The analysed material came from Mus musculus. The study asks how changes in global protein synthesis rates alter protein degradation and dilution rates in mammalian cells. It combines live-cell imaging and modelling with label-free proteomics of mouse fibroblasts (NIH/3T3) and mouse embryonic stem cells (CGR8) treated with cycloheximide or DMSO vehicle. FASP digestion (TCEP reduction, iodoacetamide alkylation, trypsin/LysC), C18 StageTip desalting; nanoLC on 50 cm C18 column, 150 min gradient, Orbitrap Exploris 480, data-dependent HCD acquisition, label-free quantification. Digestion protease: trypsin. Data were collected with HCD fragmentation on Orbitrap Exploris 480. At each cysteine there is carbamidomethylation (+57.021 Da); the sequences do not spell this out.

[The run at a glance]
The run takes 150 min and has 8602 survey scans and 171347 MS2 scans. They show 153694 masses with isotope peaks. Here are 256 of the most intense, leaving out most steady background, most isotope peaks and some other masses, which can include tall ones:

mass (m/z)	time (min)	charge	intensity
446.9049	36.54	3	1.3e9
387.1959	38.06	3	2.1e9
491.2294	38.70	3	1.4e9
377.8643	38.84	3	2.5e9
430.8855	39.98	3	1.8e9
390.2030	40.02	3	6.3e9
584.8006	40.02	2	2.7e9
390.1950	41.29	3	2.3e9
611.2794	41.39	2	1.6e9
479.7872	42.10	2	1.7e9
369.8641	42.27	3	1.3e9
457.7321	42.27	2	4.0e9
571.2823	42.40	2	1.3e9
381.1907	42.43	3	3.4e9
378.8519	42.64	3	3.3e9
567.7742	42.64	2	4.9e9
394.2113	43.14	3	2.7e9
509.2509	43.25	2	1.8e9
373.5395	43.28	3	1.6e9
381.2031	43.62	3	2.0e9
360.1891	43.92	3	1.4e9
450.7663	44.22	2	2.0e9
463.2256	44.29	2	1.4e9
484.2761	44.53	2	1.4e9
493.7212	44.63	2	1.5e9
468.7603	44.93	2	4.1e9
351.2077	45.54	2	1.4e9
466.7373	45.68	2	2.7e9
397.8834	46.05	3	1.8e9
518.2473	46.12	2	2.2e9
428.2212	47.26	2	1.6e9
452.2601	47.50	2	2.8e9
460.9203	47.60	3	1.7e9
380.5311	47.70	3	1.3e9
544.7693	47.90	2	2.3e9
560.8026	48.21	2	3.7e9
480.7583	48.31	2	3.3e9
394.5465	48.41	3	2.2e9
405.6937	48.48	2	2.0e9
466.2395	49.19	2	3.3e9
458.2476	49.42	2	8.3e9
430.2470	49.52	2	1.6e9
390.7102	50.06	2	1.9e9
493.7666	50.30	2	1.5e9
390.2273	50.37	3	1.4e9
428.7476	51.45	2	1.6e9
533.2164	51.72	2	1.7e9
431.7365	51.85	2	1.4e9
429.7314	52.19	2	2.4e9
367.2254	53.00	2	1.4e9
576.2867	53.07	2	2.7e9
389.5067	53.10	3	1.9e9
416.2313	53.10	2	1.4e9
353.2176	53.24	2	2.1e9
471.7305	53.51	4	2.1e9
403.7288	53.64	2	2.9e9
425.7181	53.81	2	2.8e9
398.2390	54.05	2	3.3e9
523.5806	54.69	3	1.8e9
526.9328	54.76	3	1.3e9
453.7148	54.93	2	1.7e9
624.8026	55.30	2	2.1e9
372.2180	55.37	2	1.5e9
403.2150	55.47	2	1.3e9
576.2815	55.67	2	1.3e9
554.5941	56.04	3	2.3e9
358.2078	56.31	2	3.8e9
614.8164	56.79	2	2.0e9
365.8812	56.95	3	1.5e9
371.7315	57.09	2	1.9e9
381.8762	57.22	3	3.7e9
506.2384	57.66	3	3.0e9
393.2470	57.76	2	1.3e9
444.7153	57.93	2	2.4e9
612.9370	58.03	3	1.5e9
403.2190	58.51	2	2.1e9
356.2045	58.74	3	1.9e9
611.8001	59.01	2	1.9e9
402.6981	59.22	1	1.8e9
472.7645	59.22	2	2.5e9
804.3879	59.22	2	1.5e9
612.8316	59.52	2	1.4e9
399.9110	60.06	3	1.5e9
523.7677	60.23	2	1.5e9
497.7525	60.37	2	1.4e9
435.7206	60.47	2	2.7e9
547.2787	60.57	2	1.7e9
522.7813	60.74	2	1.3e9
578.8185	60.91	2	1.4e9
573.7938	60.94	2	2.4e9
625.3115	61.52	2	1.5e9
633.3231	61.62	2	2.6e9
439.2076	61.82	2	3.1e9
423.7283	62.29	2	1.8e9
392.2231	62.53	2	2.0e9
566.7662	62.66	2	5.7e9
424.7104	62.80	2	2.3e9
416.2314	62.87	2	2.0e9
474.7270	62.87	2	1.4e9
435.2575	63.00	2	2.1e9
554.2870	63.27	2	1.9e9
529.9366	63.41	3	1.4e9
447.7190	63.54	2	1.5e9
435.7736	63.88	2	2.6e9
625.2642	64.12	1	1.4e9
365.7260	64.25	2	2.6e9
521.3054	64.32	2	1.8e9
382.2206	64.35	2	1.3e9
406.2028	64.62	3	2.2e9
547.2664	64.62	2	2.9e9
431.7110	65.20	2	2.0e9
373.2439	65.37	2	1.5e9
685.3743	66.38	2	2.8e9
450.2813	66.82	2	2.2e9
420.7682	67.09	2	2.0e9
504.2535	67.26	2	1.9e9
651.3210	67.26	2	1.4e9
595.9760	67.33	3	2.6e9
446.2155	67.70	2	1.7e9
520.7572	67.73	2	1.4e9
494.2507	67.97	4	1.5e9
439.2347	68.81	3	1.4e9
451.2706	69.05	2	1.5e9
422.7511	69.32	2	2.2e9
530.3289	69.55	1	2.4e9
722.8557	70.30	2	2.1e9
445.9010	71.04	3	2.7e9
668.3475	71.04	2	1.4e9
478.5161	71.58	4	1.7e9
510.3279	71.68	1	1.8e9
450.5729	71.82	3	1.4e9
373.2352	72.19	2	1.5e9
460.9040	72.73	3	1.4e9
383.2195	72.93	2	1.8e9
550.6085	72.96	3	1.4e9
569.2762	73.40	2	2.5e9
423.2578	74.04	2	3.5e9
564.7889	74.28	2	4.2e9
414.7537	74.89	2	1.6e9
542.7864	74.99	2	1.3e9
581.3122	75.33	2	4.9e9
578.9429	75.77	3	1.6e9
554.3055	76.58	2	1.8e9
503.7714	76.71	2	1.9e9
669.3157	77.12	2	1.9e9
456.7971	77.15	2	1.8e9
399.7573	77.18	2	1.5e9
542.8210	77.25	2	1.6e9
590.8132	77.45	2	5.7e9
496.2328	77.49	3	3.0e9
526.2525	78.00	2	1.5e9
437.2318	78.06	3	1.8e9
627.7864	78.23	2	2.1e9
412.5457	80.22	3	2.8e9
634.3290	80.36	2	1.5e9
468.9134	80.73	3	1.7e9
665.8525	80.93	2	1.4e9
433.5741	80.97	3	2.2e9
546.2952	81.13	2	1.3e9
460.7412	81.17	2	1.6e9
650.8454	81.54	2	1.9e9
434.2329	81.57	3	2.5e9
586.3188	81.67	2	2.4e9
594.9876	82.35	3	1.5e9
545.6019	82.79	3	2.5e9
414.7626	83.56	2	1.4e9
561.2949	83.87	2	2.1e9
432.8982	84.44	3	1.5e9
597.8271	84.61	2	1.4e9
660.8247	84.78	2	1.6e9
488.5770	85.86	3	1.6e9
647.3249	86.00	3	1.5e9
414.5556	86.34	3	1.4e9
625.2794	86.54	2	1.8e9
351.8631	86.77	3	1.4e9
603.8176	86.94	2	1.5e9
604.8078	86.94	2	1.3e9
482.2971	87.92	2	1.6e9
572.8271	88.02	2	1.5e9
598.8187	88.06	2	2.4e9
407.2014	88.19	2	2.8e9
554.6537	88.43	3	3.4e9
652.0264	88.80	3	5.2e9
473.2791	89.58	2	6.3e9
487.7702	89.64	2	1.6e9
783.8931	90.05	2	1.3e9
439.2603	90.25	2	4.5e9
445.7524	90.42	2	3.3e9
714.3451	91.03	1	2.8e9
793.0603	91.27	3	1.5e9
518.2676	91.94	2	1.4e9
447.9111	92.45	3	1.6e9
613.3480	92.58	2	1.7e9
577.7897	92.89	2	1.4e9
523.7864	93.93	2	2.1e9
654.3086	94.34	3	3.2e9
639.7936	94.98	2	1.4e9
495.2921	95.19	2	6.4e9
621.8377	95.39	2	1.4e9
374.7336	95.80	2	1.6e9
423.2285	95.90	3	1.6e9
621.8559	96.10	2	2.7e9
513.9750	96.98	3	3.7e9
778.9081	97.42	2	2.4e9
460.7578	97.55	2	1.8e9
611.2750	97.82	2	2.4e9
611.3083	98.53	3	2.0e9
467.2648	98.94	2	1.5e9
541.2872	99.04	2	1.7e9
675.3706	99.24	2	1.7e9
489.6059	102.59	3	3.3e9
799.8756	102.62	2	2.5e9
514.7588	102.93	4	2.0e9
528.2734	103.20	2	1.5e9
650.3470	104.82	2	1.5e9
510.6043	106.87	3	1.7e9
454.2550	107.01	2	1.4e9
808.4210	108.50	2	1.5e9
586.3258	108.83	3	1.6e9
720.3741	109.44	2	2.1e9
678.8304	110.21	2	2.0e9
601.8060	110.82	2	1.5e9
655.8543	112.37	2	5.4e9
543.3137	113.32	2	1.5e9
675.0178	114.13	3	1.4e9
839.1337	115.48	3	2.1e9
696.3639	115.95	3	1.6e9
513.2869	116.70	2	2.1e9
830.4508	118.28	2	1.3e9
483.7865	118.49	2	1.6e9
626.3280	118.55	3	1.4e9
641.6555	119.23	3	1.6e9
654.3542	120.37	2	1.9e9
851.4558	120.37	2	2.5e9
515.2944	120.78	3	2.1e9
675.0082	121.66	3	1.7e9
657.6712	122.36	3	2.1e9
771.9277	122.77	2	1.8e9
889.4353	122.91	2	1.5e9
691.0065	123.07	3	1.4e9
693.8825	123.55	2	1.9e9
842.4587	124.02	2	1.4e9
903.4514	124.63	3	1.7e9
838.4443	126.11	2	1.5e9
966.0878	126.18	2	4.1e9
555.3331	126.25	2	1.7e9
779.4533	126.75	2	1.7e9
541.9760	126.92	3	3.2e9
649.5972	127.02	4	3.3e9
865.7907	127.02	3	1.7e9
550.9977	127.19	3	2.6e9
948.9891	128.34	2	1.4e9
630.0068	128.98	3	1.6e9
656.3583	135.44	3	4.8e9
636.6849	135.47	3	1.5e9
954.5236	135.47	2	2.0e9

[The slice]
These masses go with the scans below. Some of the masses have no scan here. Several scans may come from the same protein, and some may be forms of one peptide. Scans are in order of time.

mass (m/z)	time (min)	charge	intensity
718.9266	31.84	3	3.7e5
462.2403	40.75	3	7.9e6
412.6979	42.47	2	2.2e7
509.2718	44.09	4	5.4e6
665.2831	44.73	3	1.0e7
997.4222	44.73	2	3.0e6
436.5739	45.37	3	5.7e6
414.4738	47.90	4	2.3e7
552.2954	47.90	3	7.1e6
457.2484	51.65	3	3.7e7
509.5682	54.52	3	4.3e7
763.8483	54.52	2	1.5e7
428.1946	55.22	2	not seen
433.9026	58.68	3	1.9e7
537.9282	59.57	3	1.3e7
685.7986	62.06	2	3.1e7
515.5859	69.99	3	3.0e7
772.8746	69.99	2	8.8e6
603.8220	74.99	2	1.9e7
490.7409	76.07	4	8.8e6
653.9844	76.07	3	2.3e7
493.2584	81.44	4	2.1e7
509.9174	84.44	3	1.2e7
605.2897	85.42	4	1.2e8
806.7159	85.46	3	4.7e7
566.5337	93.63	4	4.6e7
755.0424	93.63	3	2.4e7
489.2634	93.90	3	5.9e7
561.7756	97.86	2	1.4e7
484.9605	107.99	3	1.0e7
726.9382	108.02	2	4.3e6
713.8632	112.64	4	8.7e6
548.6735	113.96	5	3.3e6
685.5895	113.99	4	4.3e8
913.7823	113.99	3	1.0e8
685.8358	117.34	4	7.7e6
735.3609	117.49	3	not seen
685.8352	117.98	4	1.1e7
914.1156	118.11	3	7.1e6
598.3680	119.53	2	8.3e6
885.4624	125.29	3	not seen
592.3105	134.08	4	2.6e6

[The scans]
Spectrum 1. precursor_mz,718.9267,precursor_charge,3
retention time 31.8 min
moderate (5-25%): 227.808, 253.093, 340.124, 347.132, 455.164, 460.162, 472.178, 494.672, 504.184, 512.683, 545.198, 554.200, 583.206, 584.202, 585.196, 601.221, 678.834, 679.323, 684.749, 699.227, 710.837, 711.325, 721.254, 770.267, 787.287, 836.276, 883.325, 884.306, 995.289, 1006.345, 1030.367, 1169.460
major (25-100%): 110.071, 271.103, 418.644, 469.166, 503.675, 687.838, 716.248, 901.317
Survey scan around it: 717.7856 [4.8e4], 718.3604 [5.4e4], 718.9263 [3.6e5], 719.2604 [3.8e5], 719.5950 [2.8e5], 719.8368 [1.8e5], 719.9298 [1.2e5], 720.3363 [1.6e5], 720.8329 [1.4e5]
Best candidate: DSHEDHDTSTENADESNHD, secure
Protein: Ran-specific GTPase-activating protein (Ranbp1, P34022)
Marked peaks:
110.071  Imm-H
253.093  y2-H2O
271.103  y2
340.124  b3
418.644  b7++
460.162  b8-H2O++
469.166  b4
472.178  y4
503.675  b9-H2O++
512.683  b9++
554.200  b10-H2O++
583.206  y5-H2O
601.221  y5
684.749  b12++
699.227  y6-NH3
716.248  y6
721.254  b6
770.267  y7-NH3
787.287  y7
836.276  b7
883.325  y8-H2O
884.306  y8-NH3
901.317  y8
1006.345  b9-H2O
1030.367  y9

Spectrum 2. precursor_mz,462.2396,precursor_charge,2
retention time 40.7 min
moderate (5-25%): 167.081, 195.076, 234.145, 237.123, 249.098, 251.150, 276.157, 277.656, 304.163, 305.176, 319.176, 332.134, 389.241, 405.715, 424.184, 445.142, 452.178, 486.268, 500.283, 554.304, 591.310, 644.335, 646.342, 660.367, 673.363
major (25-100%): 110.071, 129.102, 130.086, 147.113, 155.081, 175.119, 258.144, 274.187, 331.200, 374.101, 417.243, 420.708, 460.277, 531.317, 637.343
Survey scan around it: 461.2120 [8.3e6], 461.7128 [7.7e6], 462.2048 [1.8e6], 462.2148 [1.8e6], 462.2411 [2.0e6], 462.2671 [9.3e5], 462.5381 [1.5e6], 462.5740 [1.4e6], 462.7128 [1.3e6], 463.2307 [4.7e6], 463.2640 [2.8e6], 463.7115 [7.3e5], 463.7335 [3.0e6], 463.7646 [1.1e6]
Best candidate: unassigned

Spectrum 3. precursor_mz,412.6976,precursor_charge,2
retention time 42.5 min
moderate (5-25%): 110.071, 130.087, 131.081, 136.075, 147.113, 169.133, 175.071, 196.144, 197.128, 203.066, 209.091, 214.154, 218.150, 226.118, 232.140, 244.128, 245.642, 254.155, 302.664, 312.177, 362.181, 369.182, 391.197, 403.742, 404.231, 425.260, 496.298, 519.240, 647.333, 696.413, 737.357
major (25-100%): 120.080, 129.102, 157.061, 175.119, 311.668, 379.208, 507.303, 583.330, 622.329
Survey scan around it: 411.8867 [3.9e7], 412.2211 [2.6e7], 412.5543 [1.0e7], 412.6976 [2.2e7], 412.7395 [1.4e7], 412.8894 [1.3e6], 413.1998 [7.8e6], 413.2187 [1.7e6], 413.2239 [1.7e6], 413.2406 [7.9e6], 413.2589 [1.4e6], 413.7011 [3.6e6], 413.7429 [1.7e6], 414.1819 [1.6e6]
Best candidate: SDDKFGR, secure
Protein: Coatomer subunit delta (Arcn1, Q5XJY5)
Marked peaks:
120.080  Imm-F
175.071  a2
175.119  y1
203.066  b2
232.140  y2
244.128  internal-DK
245.642  y4-NH3++
254.155  y4++
302.664  y5-H2O++
311.668  y5++
362.181  y3-NH3
369.182  y6++
379.208  y3
391.197  internal-DKF
507.303  y4
622.329  y5
737.357  y6

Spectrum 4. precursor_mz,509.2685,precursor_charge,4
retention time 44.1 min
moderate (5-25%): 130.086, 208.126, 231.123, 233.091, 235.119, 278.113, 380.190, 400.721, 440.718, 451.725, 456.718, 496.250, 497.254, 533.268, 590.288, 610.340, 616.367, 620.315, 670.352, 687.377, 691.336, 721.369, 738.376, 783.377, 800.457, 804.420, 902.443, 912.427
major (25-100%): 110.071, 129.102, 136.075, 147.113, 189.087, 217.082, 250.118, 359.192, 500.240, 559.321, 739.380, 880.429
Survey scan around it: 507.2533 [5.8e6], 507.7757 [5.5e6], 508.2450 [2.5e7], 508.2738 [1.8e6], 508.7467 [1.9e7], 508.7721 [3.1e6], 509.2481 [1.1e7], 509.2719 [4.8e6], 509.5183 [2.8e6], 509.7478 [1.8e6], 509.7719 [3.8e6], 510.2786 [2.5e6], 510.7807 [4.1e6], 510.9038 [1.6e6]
Best candidate: no confident match

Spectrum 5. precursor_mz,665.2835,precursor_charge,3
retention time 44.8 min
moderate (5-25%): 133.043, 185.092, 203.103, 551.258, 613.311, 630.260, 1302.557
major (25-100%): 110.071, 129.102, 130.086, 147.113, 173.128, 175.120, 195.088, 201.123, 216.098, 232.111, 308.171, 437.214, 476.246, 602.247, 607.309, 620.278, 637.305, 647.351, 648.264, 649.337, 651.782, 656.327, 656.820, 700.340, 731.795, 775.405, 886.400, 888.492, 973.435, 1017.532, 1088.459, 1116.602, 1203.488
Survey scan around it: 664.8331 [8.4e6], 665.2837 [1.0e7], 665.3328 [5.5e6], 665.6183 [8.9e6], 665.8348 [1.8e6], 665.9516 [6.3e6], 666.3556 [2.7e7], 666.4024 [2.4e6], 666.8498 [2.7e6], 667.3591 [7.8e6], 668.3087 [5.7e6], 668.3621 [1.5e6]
Best candidate: LSTTECVDDSGESHGGNTK, secure
Protein: Peroxidasin homolog (Pxdn, Q3UQ28)
Marked peaks:
110.071  Imm-H
129.102  y1-H2O
130.086  y1-NH3
133.043  Imm-C(cam)
147.113  y1
173.128  a2
201.123  b2
476.246  y5
602.247  y12++
651.782  y13++
700.340  y7
731.795  y14++
886.400  y9
973.435  y10
1088.459  y11
1203.488  y12
1302.557  y13

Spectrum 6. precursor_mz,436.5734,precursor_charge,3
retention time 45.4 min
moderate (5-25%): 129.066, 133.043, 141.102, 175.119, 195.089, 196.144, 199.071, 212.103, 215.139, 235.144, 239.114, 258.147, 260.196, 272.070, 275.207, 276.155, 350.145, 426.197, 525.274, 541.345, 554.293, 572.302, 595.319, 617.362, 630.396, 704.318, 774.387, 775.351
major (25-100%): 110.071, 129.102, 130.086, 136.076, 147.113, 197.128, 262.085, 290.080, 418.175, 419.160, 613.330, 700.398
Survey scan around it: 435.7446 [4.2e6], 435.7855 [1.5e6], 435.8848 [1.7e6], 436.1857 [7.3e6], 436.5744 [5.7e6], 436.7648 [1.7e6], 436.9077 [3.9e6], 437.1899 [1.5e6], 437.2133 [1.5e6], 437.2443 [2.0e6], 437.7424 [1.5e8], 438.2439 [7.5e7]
Best candidate: QLQTHPNVDKK, favoured
Protein: Coatomer subunit delta (Arcn1, Q5XJY5), if the peptide is right
Marked peaks:
110.071  Imm-H
129.102  y1-H2O
130.086  y1-NH3
147.113  y1
275.207  y2
426.197  internal-PNVD
525.274  y9-NH3++
554.293  internal-PNVDK
572.302  b10-H2O++
700.398  y6

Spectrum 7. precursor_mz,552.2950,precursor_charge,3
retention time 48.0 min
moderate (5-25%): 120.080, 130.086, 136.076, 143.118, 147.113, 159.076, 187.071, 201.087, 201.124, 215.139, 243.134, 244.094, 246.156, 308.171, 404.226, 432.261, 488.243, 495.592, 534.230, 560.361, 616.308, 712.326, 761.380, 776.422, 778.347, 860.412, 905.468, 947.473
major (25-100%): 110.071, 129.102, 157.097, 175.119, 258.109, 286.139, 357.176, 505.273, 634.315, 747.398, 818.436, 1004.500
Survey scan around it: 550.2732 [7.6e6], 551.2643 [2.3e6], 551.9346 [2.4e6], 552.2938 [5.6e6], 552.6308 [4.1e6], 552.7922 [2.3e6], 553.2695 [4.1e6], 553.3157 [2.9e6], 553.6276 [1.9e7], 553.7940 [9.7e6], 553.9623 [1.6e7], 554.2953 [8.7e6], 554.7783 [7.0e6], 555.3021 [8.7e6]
Best candidate: GIHVETLETDKKER, probable
Protein: Poly(A)-specific ribonuclease PARN (Parn, Q8VDG3)
Marked peaks:
110.071  Imm-H
143.118  a2
175.119  y1
308.171  b3
432.261  y3
495.592  y12+++
560.361  y4
616.308  y10-NH3++
776.422  y6
905.468  y7

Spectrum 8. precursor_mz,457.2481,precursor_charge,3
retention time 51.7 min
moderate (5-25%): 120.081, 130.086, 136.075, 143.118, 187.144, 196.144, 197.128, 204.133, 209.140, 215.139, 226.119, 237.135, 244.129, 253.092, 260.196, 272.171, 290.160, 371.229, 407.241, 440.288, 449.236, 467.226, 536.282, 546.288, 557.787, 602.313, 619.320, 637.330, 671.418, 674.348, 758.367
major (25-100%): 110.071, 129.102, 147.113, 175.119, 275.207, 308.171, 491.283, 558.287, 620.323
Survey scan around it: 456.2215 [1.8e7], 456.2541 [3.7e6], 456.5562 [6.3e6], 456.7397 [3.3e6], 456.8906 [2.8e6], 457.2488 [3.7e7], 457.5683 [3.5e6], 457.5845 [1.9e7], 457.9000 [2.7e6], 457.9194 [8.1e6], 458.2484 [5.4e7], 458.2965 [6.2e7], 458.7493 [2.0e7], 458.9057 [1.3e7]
Compared with scan 7, this peptide measures about 285.14 Da lighter. Shared peaks include that scan's b3. Moved by the same mass: that scan's y6 to 491.283 (y4 here), y7 to 620.323 (y5 here).
Best candidate: GIHVETLETDKK, secure
Protein: Poly(A)-specific ribonuclease PARN (Parn, Q8VDG3)
Marked peaks:
110.071  Imm-H
129.102  y1-H2O
130.086  y1-NH3
143.118  a2
147.113  y1
187.144  internal-TL-CO
197.128  internal-TL-H2O
209.140  internal-HV-CO
215.139  internal-TL
237.135  internal-HV
244.129  internal-DK
275.207  y2
290.160  b3-H2O
308.171  b3
407.241  b4
467.226  internal-HVET
491.283  y4
536.282  b5
602.313  y5-H2O
619.320  b6-H2O
620.323  y5
637.330  b6

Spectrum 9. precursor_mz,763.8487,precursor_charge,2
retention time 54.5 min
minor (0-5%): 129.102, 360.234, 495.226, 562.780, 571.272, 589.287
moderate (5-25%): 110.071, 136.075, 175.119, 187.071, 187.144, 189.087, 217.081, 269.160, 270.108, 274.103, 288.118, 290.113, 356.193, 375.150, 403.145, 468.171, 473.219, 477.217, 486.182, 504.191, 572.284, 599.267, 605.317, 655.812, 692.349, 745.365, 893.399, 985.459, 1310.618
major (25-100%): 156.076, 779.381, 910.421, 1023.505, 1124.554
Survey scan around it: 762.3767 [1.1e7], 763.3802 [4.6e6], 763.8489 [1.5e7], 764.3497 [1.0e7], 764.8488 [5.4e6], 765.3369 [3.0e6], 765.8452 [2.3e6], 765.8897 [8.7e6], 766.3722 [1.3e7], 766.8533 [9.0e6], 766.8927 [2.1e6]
Best candidate: SEGETIMSSNMGKR, secure
Protein: Coatomer subunit delta (Arcn1, Q5XJY5)
Marked peaks:
175.119  y1
187.071  internal-EG
189.087  a2
217.081  b2
270.108  internal-GET-H2O
274.103  b3
288.118  internal-GET
360.234  y3
375.150  a4
403.145  b4
486.182  b5-H2O
504.191  b5
562.780  y10++
599.267  b6-H2O
605.317  y5
655.812  y12++
692.349  y6
779.381  y7
893.399  y8-NH3
910.421  y8
1023.505  y9
1124.554  y10
1310.618  y12

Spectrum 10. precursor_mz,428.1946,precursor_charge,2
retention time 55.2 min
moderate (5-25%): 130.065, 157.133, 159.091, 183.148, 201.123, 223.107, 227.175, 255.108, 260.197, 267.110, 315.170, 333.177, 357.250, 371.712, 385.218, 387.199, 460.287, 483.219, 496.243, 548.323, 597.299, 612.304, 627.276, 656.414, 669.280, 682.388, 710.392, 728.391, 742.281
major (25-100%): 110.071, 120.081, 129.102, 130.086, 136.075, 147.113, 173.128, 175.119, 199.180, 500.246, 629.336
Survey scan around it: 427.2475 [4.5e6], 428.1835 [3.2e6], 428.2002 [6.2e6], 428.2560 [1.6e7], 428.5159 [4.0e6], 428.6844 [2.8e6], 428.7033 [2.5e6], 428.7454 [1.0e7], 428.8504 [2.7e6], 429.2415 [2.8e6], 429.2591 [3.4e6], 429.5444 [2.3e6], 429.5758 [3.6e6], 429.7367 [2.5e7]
Best candidate: LDMYGEK, favoured
Protein: AP-3 complex subunit mu-1 (Ap3m1, Q9JKC8) (or a close relative), if the peptide is right
Marked peaks:
129.102  y1-H2O
130.086  y1-NH3
136.075  Imm-Y
147.113  y1
201.123  a2
315.170  y3-H2O
333.177  y3
496.243  y4
627.276  y5

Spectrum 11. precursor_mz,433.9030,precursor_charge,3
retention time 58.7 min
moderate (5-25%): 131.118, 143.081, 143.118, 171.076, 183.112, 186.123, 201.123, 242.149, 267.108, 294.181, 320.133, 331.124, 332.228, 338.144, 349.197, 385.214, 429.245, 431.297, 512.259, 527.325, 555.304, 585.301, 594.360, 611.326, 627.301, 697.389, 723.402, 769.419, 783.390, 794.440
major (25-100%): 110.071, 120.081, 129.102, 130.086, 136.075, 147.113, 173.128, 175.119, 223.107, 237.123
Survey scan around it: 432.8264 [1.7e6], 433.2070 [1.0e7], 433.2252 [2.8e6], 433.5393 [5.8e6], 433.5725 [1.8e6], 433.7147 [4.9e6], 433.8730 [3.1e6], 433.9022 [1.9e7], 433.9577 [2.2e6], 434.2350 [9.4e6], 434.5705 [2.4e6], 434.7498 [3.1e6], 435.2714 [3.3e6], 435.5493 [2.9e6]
Best candidate: IQTYAEYVGKK, secure
Protein: Poly(A)-specific ribonuclease PARN (Parn, Q8VDG3)
Marked peaks:
129.102  y1-H2O
130.086  y1-NH3
136.075  Imm-Y
147.113  y1
242.149  b2
332.228  y3
431.297  y4
594.360  y5
723.402  y6
794.440  y7

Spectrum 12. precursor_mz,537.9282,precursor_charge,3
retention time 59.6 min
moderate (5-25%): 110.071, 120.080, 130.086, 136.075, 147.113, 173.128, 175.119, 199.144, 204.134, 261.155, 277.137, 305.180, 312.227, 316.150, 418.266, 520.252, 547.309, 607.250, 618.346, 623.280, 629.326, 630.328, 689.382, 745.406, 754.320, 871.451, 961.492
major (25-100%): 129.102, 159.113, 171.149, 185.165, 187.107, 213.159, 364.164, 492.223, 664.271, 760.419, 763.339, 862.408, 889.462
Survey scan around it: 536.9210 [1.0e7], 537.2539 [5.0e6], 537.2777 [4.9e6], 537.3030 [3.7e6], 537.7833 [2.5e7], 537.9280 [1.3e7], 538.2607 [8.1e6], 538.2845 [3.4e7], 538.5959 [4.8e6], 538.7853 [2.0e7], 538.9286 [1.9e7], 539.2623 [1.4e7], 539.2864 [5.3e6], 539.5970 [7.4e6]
Best candidate: LKSEGETIMSSNMGK, probable
Protein: Coatomer subunit delta (Arcn1, Q5XJY5)
Marked peaks:
129.102  y1-H2O
130.086  y1-NH3
147.113  y1
187.107  y2-NH3
204.134  y2
623.280  y6
754.320  y7
Likely also present: SVEAAAELSAK [z=2] - y3 305.180, b3 316.150, y4 418.266, y5 547.309, y6 618.346, y7 689.382, y8 760.419, y9 889.462

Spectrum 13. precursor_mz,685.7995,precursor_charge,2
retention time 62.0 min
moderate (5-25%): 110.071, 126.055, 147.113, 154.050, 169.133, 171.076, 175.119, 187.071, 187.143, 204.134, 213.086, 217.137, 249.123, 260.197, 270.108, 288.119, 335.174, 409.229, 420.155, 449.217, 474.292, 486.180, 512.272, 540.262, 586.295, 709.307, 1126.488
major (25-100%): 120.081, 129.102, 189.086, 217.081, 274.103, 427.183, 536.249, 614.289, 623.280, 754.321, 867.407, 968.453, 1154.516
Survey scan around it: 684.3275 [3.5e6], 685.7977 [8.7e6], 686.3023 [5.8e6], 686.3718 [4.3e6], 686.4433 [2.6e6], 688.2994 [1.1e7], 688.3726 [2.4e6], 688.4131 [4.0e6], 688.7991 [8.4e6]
Relative to scan 9, this peptide measures about 156.10 Da lighter. The peaks in common include that scan's b2 and b3. Moved by the same mass: that scan's y3 to 204.134 (y2 here), y5 to 449.217 (y4 here), y6 to 536.249 (y5 here), y7 to 623.280 (y6 here), y8 to 754.321 (y7 here).
Best candidate: SEGETIMSSNMGK, secure
Protein: Coatomer subunit delta (Arcn1, Q5XJY5)
Marked peaks:
129.102  y1-H2O
147.113  y1
187.071  internal-EG
189.086  a2
204.134  y2
217.081  b2
270.108  internal-GET-H2O
274.103  b3
288.119  internal-GET
335.174  y3
420.155  internal-MSSN
449.217  y4
486.180  b5-H2O
536.249  y5
623.280  y6
754.321  y7
867.407  y8
968.453  y9
1154.516  y11

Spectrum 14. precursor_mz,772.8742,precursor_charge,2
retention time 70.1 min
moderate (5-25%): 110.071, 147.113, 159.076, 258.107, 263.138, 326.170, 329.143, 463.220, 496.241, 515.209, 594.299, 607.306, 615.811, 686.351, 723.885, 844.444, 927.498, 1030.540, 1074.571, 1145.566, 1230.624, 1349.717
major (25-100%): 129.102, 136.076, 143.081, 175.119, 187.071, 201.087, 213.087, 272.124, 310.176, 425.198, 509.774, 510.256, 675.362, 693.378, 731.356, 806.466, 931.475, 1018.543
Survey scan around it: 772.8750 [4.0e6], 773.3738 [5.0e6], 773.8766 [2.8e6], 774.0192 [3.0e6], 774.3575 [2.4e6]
Best candidate: AAADADVSLHNFSAR, secure
Protein: Proteasome assembly chaperone 4 (Psmg4, P0C7N9)
Marked peaks:
110.071  Imm-H
143.081  b2
175.119  y1
258.107  internal-AAD
329.143  b4
515.209  b6
594.299  y5
731.356  y6
844.444  y7
931.475  y8
1030.540  y9
1145.566  y10

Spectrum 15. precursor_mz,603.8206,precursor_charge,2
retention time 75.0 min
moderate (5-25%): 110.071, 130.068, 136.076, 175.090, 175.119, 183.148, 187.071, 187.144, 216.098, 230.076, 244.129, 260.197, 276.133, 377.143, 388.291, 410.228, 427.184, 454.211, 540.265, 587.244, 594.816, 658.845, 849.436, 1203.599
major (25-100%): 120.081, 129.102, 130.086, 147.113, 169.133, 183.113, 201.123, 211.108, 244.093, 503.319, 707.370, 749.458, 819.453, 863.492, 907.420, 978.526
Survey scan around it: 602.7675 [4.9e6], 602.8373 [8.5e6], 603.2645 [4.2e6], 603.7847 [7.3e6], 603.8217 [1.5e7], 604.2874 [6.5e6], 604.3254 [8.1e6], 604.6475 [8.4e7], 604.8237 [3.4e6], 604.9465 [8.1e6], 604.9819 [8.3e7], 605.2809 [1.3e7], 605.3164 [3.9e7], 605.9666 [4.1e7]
Best candidate: EVDNFVDKLK, secure
Protein: Coatomer subunit delta (Arcn1, Q5XJY5)
Marked peaks:
120.081  Imm-F
129.102  y1-H2O
130.086  y1-NH3
147.113  y1
201.123  a2
211.108  b2-H2O
260.197  y2
377.143  internal-DNF
388.291  y3
503.319  y4
587.244  b5-H2O
594.816  precursor-H2O++
749.458  y6
863.492  y7
978.526  y8

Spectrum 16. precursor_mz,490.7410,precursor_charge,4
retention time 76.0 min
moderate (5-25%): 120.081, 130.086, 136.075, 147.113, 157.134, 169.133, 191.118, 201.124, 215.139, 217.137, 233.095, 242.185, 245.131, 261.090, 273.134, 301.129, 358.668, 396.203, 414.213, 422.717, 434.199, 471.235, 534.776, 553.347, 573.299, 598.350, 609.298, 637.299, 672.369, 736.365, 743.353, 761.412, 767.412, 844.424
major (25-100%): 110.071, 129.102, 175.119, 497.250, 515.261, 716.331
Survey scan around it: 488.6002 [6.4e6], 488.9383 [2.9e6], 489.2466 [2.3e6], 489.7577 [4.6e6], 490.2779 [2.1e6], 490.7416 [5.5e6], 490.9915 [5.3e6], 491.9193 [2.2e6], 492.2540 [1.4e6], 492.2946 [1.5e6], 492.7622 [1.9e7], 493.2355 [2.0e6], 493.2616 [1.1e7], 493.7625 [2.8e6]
Best candidate: HYITPMMELKPNAGSDR, secure
Protein: Ran-specific GTPase-activating protein (Ranbp1, P34022)
Marked peaks:
110.071  Imm-H
136.075  Imm-Y
175.119  y1
215.139  internal-IT
233.095  internal-ME-CO
242.185  internal-LK
261.090  internal-ME
273.134  a2
301.129  b2
358.668  y7++
396.203  b3-H2O
414.213  b3
422.717  y8++
434.199  y4
497.250  b4-H2O
515.261  b4
534.776  y10-H2O++
609.298  y11++
716.331  y7
743.353  b6
844.424  y8

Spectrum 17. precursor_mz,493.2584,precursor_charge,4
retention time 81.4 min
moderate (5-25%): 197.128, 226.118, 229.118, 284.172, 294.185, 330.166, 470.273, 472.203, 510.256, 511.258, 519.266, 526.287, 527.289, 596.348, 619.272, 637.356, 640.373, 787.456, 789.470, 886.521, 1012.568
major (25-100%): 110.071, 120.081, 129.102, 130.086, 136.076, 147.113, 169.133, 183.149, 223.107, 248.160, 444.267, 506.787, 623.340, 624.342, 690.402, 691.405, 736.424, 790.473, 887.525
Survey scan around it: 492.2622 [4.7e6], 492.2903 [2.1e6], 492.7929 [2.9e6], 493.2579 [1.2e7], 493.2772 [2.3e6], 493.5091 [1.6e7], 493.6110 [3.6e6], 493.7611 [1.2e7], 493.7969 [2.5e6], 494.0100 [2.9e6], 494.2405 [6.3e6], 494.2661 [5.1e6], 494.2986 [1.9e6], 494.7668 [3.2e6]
Best candidate: LDENFEPIPQGHVPLHK, probable
Protein: Peroxidasin homolog (Pxdn, Q3UQ28)
Marked peaks:
110.071  Imm-H
120.081  Imm-F
129.102  y1-H2O
130.086  y1-NH3
147.113  y1
229.118  b2
284.172  y2
330.166  a3
472.203  b4
506.787  y9++
519.266  internal-PQGHV
619.272  b5
787.456  y7
1012.568  y9

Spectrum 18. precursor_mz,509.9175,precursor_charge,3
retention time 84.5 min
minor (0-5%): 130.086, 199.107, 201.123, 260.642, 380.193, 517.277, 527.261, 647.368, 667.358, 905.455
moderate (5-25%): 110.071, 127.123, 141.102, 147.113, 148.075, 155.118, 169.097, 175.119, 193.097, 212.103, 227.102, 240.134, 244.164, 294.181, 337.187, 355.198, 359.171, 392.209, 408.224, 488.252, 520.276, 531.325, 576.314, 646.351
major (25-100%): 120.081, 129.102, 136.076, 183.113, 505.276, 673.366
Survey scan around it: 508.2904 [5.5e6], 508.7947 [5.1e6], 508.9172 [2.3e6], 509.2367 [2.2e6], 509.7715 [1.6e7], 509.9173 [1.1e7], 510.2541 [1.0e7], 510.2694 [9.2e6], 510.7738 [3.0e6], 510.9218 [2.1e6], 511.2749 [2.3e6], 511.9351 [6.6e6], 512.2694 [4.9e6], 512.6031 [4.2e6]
Best candidate: IKEEMETFPEKF, uncertain
Protein: Proteasome assembly chaperone 4 (Psmg4, P0C7N9), if the peptide is right
Marked peaks:
120.081  Imm-F
148.075  y1-H2O
260.642  y4++
294.181  y2
520.276  y4

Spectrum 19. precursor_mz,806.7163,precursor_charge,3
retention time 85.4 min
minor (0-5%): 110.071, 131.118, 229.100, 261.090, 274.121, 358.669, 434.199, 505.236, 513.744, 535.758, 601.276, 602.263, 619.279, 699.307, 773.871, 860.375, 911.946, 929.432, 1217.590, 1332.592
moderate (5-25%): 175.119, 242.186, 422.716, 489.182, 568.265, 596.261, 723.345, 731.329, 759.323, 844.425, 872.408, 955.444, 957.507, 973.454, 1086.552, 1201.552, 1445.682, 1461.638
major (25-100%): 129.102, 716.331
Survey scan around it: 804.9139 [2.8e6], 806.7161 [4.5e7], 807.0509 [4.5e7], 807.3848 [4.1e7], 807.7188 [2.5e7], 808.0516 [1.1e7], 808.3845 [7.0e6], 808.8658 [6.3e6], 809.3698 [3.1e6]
Against scan 16, this peptide measures about 458.19 Da heavier. The peaks in common include that scan's y1, y4, y7, y7++, y8 and y8++. Moved by the same mass: scan 16's b2 to 759.323 (b6 here), b3 to 872.408 (b7 here), b4 to 973.454 (b8 here), b6 to 1201.552 (b10 here).
Best candidate: ICANHYITPMMELKPNAGSDR, secure
Protein: Ran-specific GTPase-activating protein (Ranbp1, P34022)
Marked peaks:
110.071  Imm-H
175.119  y1
229.100  internal-PM
242.186  internal-LK
261.090  internal-ME
274.121  b2
358.669  y7++
422.716  y8++
434.199  y4
489.182  internal-PMME
505.236  y5
535.758  b9++
568.265  a5
596.261  b5
601.276  b10++
602.263  internal-PMMEL
619.279  y6
699.307  y7-NH3
716.331  y7
723.345  y13++
731.329  a6
759.323  b6
773.871  y14++
844.425  y8
872.408  b7
911.946  y16++
955.444  b8-H2O
957.507  y9
973.454  b8
1086.552  y10
1201.552  b10
1217.590  y11
1332.592  b11
1445.682  y13
1461.638  b12

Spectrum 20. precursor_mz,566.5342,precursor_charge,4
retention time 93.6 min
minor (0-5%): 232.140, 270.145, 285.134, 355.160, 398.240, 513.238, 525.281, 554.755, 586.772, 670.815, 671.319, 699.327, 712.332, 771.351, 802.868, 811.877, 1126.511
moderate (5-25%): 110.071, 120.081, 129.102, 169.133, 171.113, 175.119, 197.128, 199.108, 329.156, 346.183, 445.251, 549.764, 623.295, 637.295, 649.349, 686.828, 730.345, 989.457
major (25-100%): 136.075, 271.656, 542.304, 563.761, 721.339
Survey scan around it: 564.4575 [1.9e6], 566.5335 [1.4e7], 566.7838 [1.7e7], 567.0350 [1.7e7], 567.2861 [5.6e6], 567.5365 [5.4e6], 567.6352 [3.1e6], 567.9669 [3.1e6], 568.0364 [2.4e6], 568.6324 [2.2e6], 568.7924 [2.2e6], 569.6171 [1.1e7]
Best candidate: TPAKEEDAFHFVSYVPVNGR, secure
Protein: Ubiquitin carboxyl-terminal hydrolase isozyme L5 (Uchl5, Q9WUP7)
Marked peaks:
110.071  Imm-H
120.081  Imm-F
136.075  Imm-Y
169.133  internal-VP-CO
171.113  a2
175.119  y1
197.128  internal-VP
199.108  b2
232.140  y2
270.145  b3
271.656  y5++
285.134  internal-FH
329.156  y3-NH3
346.183  y3
398.240  b4
445.251  y4
525.281  y5-NH3
542.304  y5
554.755  b10-H2O++
563.761  b10++
637.295  b11++
686.828  b12++
721.339  b13-H2O++
730.345  b13++
771.351  b7
802.868  b14-H2O++
811.877  b14++
989.457  b9
1126.511  b10

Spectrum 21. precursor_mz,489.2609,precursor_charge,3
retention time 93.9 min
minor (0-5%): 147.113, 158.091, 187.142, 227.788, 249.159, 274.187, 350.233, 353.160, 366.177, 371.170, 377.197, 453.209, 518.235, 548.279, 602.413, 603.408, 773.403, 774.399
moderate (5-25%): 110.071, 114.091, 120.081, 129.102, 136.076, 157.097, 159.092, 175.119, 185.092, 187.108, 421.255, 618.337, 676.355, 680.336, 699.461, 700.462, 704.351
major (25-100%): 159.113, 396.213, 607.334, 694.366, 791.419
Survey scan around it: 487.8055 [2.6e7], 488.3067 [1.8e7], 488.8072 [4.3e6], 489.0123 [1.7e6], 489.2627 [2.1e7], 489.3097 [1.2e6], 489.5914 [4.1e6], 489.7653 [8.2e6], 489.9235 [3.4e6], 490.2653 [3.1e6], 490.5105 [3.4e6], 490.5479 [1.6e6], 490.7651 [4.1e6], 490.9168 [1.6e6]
Best candidate: DIHSINPAQLMAR, probable
Protein: STARD3 N-terminal-like protein (Stard3nl, Q9DCI3)
Marked peaks:
110.071  Imm-H
158.091  y1-NH3
175.119  y1
366.177  b3
377.197  y3
453.209  b4
548.279  b5-H2O
618.337  y5
680.336  b6

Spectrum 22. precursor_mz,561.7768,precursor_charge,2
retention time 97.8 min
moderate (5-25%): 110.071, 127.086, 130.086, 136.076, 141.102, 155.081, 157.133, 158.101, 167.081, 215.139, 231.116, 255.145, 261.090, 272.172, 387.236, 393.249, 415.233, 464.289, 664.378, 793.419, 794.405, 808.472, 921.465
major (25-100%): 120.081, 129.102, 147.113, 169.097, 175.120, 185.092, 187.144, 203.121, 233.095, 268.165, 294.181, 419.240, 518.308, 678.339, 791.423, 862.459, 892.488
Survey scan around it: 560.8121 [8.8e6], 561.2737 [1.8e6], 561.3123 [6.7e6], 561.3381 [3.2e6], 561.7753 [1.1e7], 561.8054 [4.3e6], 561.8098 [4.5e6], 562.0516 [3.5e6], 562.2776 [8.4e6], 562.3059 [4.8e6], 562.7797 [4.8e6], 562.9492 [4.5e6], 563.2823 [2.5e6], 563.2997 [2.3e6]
Best candidate: EMAICVFPR, secure
Protein: Poly(A)-specific ribonuclease PARN (Parn, Q8VDG3)
Marked peaks:
120.081  Imm-F
175.120  y1
233.095  a2
255.145  y2-NH3
261.090  b2
272.172  y2
419.240  y3
518.308  y4
678.339  y5
791.423  y6
862.459  y7

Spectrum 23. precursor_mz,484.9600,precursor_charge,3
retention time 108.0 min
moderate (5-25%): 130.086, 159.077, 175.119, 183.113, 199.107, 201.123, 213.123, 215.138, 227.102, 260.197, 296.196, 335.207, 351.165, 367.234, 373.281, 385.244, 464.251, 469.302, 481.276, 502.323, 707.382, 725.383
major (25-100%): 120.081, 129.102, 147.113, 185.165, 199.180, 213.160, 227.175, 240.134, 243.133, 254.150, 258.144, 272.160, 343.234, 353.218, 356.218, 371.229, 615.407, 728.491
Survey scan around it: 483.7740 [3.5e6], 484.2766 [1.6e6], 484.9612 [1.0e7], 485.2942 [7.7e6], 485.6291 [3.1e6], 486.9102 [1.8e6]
Best candidate: EKIQPEILELIK, secure
Protein: Engulfment and cell motility protein 2 (Elmo2, Q8BHL5) (or a close relative)
Marked peaks:
129.102  y1-H2O
130.086  y1-NH3
147.113  y1
199.107  internal-PE-CO
199.180  internal-IL-CO
215.138  internal-EI-CO
227.102  internal-PE
227.175  internal-IL
240.134  b2-H2O
243.133  internal-EI
258.144  b2
260.197  y2
343.234  a3
353.218  b3-H2O
356.218  internal-EIL
371.229  b3
373.281  y3
469.302  internal-ILEL
481.276  b4-H2O
502.323  y4
615.407  y5
725.383  b6
728.491  y6

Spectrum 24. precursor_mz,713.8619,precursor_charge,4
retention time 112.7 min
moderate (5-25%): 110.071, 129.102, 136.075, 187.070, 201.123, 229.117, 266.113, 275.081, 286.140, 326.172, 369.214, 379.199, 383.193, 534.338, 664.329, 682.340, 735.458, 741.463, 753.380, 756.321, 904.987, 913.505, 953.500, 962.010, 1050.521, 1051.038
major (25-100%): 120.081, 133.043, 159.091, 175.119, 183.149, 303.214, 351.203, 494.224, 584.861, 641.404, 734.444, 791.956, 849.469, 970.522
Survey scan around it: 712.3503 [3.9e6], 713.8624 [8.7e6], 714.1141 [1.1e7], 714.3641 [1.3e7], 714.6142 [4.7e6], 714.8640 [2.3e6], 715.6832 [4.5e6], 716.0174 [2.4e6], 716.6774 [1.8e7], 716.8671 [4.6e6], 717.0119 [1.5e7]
Best candidate: EGPIDLGACNQDDWITAVRPVIEKR, secure
Protein: Ubiquitin carboxyl-terminal hydrolase isozyme L5 (Uchl5, Q9WUP7)
Marked peaks:
133.043  Imm-C(cam)
159.091  Imm-W
175.119  y1
187.070  b2
201.123  internal-ID-CO
229.117  internal-ID
266.113  b3-H2O
275.081  internal-CN
286.140  internal-DLG
303.214  y2
326.172  internal-PID
379.199  b4-H2O
383.193  internal-GPID
494.224  b5-H2O
534.338  y9++
584.861  y10++
641.404  y11++
664.329  b7-H2O
682.340  b7
734.444  y12++
741.463  y6
753.380  b8
791.956  y13++
849.469  y14++
904.987  y15-NH3++
913.505  y15++
962.010  y16-NH3++
970.522  y16++

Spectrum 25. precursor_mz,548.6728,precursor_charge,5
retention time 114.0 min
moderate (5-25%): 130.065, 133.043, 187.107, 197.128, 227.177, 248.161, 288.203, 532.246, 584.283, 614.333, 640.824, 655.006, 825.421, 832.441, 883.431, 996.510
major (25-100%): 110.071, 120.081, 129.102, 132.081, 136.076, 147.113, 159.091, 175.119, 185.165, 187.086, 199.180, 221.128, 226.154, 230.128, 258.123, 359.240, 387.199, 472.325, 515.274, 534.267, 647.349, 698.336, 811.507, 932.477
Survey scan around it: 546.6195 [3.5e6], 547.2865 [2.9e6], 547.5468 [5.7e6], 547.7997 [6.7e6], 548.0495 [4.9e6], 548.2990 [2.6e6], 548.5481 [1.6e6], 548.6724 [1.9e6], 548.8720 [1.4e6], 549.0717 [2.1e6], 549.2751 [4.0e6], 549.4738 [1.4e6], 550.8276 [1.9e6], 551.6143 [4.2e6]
Best candidate: AWVWNTHADFADECPKPELLAIR, probable
Protein: Ran-specific GTPase-activating protein (Ranbp1, P34022)
Marked peaks:
110.071  Imm-H
120.081  Imm-F
133.043  Imm-C(cam)
159.091  Imm-W
175.119  y1
230.128  a2
258.123  b2
288.203  y2
359.240  y3
472.325  y4
532.246  b9-H2O++
811.507  y7

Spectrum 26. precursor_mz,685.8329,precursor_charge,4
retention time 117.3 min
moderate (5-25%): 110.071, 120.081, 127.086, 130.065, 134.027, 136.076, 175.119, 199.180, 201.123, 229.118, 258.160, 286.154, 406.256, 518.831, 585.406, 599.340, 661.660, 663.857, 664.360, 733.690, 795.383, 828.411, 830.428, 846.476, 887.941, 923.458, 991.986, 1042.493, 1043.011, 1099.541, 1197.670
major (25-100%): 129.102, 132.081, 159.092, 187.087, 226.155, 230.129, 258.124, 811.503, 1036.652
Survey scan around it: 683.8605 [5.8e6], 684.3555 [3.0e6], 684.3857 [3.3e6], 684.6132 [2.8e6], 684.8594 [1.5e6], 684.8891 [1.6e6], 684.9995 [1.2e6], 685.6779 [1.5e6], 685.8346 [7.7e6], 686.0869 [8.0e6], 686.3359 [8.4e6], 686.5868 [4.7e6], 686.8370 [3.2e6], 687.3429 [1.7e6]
Best candidate: no confident match

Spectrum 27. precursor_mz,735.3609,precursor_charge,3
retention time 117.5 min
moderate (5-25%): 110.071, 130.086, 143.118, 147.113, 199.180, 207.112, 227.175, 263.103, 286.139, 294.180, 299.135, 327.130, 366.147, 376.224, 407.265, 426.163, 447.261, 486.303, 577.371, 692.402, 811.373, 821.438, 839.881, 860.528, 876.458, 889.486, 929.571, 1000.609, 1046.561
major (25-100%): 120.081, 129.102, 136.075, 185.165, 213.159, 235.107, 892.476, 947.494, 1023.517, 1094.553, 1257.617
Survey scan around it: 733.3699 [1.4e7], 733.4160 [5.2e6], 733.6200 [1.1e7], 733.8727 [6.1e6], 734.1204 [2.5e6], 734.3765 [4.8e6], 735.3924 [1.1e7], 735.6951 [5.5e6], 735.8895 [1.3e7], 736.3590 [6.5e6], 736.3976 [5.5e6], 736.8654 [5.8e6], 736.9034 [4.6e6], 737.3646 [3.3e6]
Best candidate: LLALDPMMEQEMEEIRQK, uncertain
Protein: Serine/threonine-protein kinase 4 (Stk4, Q9JI11), if the peptide is right
Marked peaks:
129.102  y1-H2O
130.086  y1-NH3
147.113  y1
199.180  a2
227.175  b2
839.881  y13++
Likely also present: VIYAMAEDGLLFK [z=2] - b2 213.159, y2 294.180, b3 376.224, y3 407.265, b4 447.261, y5 577.371, y6 692.402, y7 821.438, y8 892.476, y9 1023.517, y10 1094.553, y11 1257.617

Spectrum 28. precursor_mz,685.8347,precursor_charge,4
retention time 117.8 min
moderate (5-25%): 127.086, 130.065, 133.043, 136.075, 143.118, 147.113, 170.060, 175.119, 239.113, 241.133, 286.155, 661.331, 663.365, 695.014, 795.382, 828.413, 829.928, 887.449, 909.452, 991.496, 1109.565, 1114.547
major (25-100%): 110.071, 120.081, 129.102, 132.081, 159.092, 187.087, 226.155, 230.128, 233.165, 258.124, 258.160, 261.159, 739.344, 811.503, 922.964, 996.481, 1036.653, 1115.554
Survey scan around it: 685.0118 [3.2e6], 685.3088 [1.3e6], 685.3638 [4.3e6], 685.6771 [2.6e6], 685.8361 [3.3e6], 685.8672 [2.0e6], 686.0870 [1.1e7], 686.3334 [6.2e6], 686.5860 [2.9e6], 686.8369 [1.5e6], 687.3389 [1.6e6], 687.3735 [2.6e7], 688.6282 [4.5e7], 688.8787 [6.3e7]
Against scan 25, the neutral mass is about 0.98 Da heavier. Recurring here: that scan's b2, y1 and y7.
Best candidate: AWVWN(deam)THADFADECPKPELLAIR, favoured; AWVWNTHADFADECPKPELLAIR at M+1, outside chance
Protein: Ran-specific GTPase-activating protein (Ranbp1, P34022)
Marked peaks, taking the likeliest candidate:
110.071  Imm-H
120.081  Imm-F
133.043  Imm-C(cam)
159.092  Imm-W
175.119  y1
226.155  internal-PK
230.128  a2
239.113  internal-TH
258.124  b2
258.160  internal-WV-CO
286.155  internal-WV
661.331  y17+++
663.365  y11++
695.014  y18+++
795.382  y20+++
811.503  y7
828.413  y21+++
829.928  y14++
887.449  y15++
922.964  y16++
991.496  y17++
1036.653  y9

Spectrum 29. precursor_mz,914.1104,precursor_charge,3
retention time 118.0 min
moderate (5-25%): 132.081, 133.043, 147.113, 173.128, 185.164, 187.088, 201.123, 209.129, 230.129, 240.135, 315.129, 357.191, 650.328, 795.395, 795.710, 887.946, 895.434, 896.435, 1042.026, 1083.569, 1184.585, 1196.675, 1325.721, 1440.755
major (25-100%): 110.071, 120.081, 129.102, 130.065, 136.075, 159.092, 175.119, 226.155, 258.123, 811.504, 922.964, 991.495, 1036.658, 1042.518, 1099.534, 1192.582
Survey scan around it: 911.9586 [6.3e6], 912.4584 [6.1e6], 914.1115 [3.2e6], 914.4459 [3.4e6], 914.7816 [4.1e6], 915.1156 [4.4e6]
Relative to scan 25, the neutral mass is about 0.98 Da heavier. The peaks in common include scan 25's b2, y1 and y7.
Best candidate: AWVWN(deam)THADFADECPKPELLAIR, probable
Protein: Ran-specific GTPase-activating protein (Ranbp1, P34022)
Marked peaks:
110.071  Imm-H
120.081  Imm-F
133.043  Imm-C(cam)
159.092  Imm-W
175.119  y1
226.155  internal-PK
230.129  a2
258.123  b2
357.191  b3
811.504  y7
922.964  y16++
991.495  y17++
1036.658  y9
1042.026  y18++
1099.534  y19++
1192.582  y20++
1196.675  y10
1325.721  y11
1440.755  y12

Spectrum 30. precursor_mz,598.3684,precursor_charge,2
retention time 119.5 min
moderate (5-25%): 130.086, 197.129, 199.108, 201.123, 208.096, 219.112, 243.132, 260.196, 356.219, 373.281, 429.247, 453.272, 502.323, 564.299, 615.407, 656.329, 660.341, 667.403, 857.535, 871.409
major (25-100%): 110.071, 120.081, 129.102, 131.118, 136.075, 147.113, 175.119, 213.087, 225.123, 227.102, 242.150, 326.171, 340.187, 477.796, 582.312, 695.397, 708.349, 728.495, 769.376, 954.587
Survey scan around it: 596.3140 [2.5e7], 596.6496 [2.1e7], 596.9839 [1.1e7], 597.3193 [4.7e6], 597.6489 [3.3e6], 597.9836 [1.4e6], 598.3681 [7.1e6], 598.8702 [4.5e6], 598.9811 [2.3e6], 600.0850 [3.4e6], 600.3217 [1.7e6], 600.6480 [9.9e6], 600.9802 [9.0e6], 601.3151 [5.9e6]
Compared with scan 23, the neutral mass is about 257.14 Da lighter. Recurring here: that scan's y1, y2, y3, y4, y5 and y6.
Best candidate: IQPEILELIK, secure
Protein: Engulfment and cell motility protein 2 (Elmo2, Q8BHL5) (or a close relative)
Marked peaks:
129.102  y1-H2O
130.086  y1-NH3
147.113  y1
225.123  b2-NH3
242.150  b2
260.196  y2
340.187  internal-PEI
356.219  internal-EIL
373.281  y3
453.272  internal-PEIL
477.796  y8++
502.323  y4
564.299  b5-NH3
582.312  internal-PEILE
615.407  y5
695.397  internal-PEILEL
728.495  y6
857.535  y7
954.587  y8

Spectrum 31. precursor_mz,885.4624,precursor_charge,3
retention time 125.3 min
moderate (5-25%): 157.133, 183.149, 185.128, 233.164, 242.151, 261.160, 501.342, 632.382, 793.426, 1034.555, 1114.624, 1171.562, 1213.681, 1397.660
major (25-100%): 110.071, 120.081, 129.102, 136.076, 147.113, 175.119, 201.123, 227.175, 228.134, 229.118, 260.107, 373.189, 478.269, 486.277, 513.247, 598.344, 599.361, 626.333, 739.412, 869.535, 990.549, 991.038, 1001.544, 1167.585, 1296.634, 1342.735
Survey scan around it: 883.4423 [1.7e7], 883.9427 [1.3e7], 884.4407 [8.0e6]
Best candidate: EVVEMSPLENAIEVLENKNQQLK, probable
Protein: Dedicator of cytokinesis protein 4 (Dock4, P59764)
Marked peaks:
129.102  y1-H2O
147.113  y1
201.123  a2
229.118  b2
598.344  y10-H2O++
990.549  y17++
1001.544  y8
1114.624  y9
1213.681  y10
1342.735  y11

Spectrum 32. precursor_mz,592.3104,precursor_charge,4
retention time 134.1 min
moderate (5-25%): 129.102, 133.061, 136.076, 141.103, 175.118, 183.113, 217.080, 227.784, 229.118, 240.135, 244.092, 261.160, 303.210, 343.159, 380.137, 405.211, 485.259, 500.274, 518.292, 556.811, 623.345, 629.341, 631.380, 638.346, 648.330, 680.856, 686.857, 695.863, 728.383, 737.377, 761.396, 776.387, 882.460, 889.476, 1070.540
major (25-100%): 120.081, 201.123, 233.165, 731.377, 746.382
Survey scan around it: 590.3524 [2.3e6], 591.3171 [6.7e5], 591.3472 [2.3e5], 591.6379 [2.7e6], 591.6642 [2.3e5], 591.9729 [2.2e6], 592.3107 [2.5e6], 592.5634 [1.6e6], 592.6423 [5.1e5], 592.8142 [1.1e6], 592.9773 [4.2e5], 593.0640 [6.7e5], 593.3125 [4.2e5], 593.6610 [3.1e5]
Best candidate: FIDQVIEKIEDFLQSEEKR, probable
Protein: Poly(A)-specific ribonuclease PARN (Parn, Q8VDG3)
Marked peaks:
120.081  Imm-F
175.118  y1
233.165  a2
261.160  b2
303.210  y2
343.159  internal-DQV
500.274  internal-EKIE
648.330  y5
731.377  b18+++
761.396  y12++
776.387  y6
882.460  y14++
889.476  y7

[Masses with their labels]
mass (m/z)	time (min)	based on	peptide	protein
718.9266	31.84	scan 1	DSHEDHDTSTENADESNHD	Ranbp1
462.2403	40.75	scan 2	no label	-
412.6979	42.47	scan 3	SDDKFGR	Arcn1
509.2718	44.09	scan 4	no label	-
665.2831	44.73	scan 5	LSTTECVDDSGESHGGNTK	Pxdn
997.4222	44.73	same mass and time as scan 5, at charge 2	LSTTECVDDSGESHGGNTK	Pxdn
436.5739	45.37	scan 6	QLQTHPNVDKK (uncertain)	Arcn1, if the peptide is right
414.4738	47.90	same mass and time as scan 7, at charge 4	GIHVETLETDKKER	Parn
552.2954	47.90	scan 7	GIHVETLETDKKER	Parn
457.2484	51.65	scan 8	GIHVETLETDKK	Parn
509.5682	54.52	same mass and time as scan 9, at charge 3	SEGETIMSSNMGKR	Arcn1
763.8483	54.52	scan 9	SEGETIMSSNMGKR	Arcn1
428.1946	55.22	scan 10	LDMYGEK (uncertain)	Ap3m1 (or a close relative), if the peptide is right
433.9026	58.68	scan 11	IQTYAEYVGKK	Parn
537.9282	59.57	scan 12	LKSEGETIMSSNMGK	Arcn1
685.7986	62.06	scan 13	SEGETIMSSNMGK	Arcn1
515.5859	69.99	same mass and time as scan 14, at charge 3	AAADADVSLHNFSAR	Psmg4
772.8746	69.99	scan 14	AAADADVSLHNFSAR	Psmg4
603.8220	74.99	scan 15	EVDNFVDKLK	Arcn1
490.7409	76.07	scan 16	HYITPMMELKPNAGSDR	Ranbp1
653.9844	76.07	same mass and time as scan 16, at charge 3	HYITPMMELKPNAGSDR	Ranbp1
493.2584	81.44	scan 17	LDENFEPIPQGHVPLHK	Pxdn
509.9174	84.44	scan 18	IKEEMETFPEKF (uncertain)	Psmg4, if the peptide is right
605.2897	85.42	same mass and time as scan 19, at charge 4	ICANHYITPMMELKPNAGSDR	Ranbp1
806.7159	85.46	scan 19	ICANHYITPMMELKPNAGSDR	Ranbp1
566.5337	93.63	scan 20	TPAKEEDAFHFVSYVPVNGR	Uchl5
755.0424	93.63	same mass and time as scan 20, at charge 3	TPAKEEDAFHFVSYVPVNGR	Uchl5
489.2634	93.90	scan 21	DIHSINPAQLMAR	Stard3nl
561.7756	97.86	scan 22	EMAICVFPR	Parn
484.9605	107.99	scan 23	EKIQPEILELIK	Elmo2 (or a close relative)
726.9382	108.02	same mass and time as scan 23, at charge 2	EKIQPEILELIK	Elmo2 (or a close relative)
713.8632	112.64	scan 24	EGPIDLGACNQDDWITAVRPVIEKR	Uchl5
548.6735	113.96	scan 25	AWVWNTHADFADECPKPELLAIR	Ranbp1
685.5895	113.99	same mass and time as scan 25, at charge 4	AWVWNTHADFADECPKPELLAIR	Ranbp1
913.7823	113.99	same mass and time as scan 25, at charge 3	AWVWNTHADFADECPKPELLAIR	Ranbp1
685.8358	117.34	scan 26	no label	-
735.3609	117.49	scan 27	LLALDPMMEQEMEEIRQK (uncertain)	Stk4, if the peptide is right
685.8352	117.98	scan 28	AWVWN(deam)THADFADECPKPELLAIR (uncertain)	Ranbp1
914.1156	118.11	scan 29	AWVWN(deam)THADFADECPKPELLAIR	Ranbp1
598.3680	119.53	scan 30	IQPEILELIK	Elmo2 (or a close relative)
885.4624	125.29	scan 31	EVVEMSPLENAIEVLENKNQQLK	Dock4
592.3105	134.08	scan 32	FIDQVIEKIEDFLQSEEKR	Parn

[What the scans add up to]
- Scans 1, 16, 19, 25, 28 and 29: 4 peptides of Ran-specific GTPase-activating protein (Ranbp1, P34022). These scans cover residues 6-24 and 98-141 of its 203 residues.
- Scans 3, 9, 12, 13 and 15: 5 peptides of Coatomer subunit delta (Arcn1, Q5XJY5). These scans cover residues 234-257 and 306-312 of its 511 residues. Scan 6 may belong here too.
- Scans 5 and 17: 2 peptides of Peroxidasin homolog (Pxdn, Q3UQ28). These scans cover residues 1081-1097 and 1406-1424 of its 1475 residues.
- Scans 7, 8, 11, 22 and 32: 5 peptides of Poly(A)-specific ribonuclease PARN (Parn, Q8VDG3). These scans cover residues 173-191, 217-230, 306-314 and 499-509 of its 624 residues.
- Scans 20 and 24: 2 peptides of Ubiquitin carboxyl-terminal hydrolase isozyme L5 (Uchl5, Q9WUP7). These scans cover residues 155-174 and 183-207 of its 329 residues.
- Scans 23 and 30: 2 peptides of Engulfment and cell motility protein 2 (Elmo2, Q8BHL5). These scans cover residues 543-554 of its 732 residues. Each could also come from a close relative.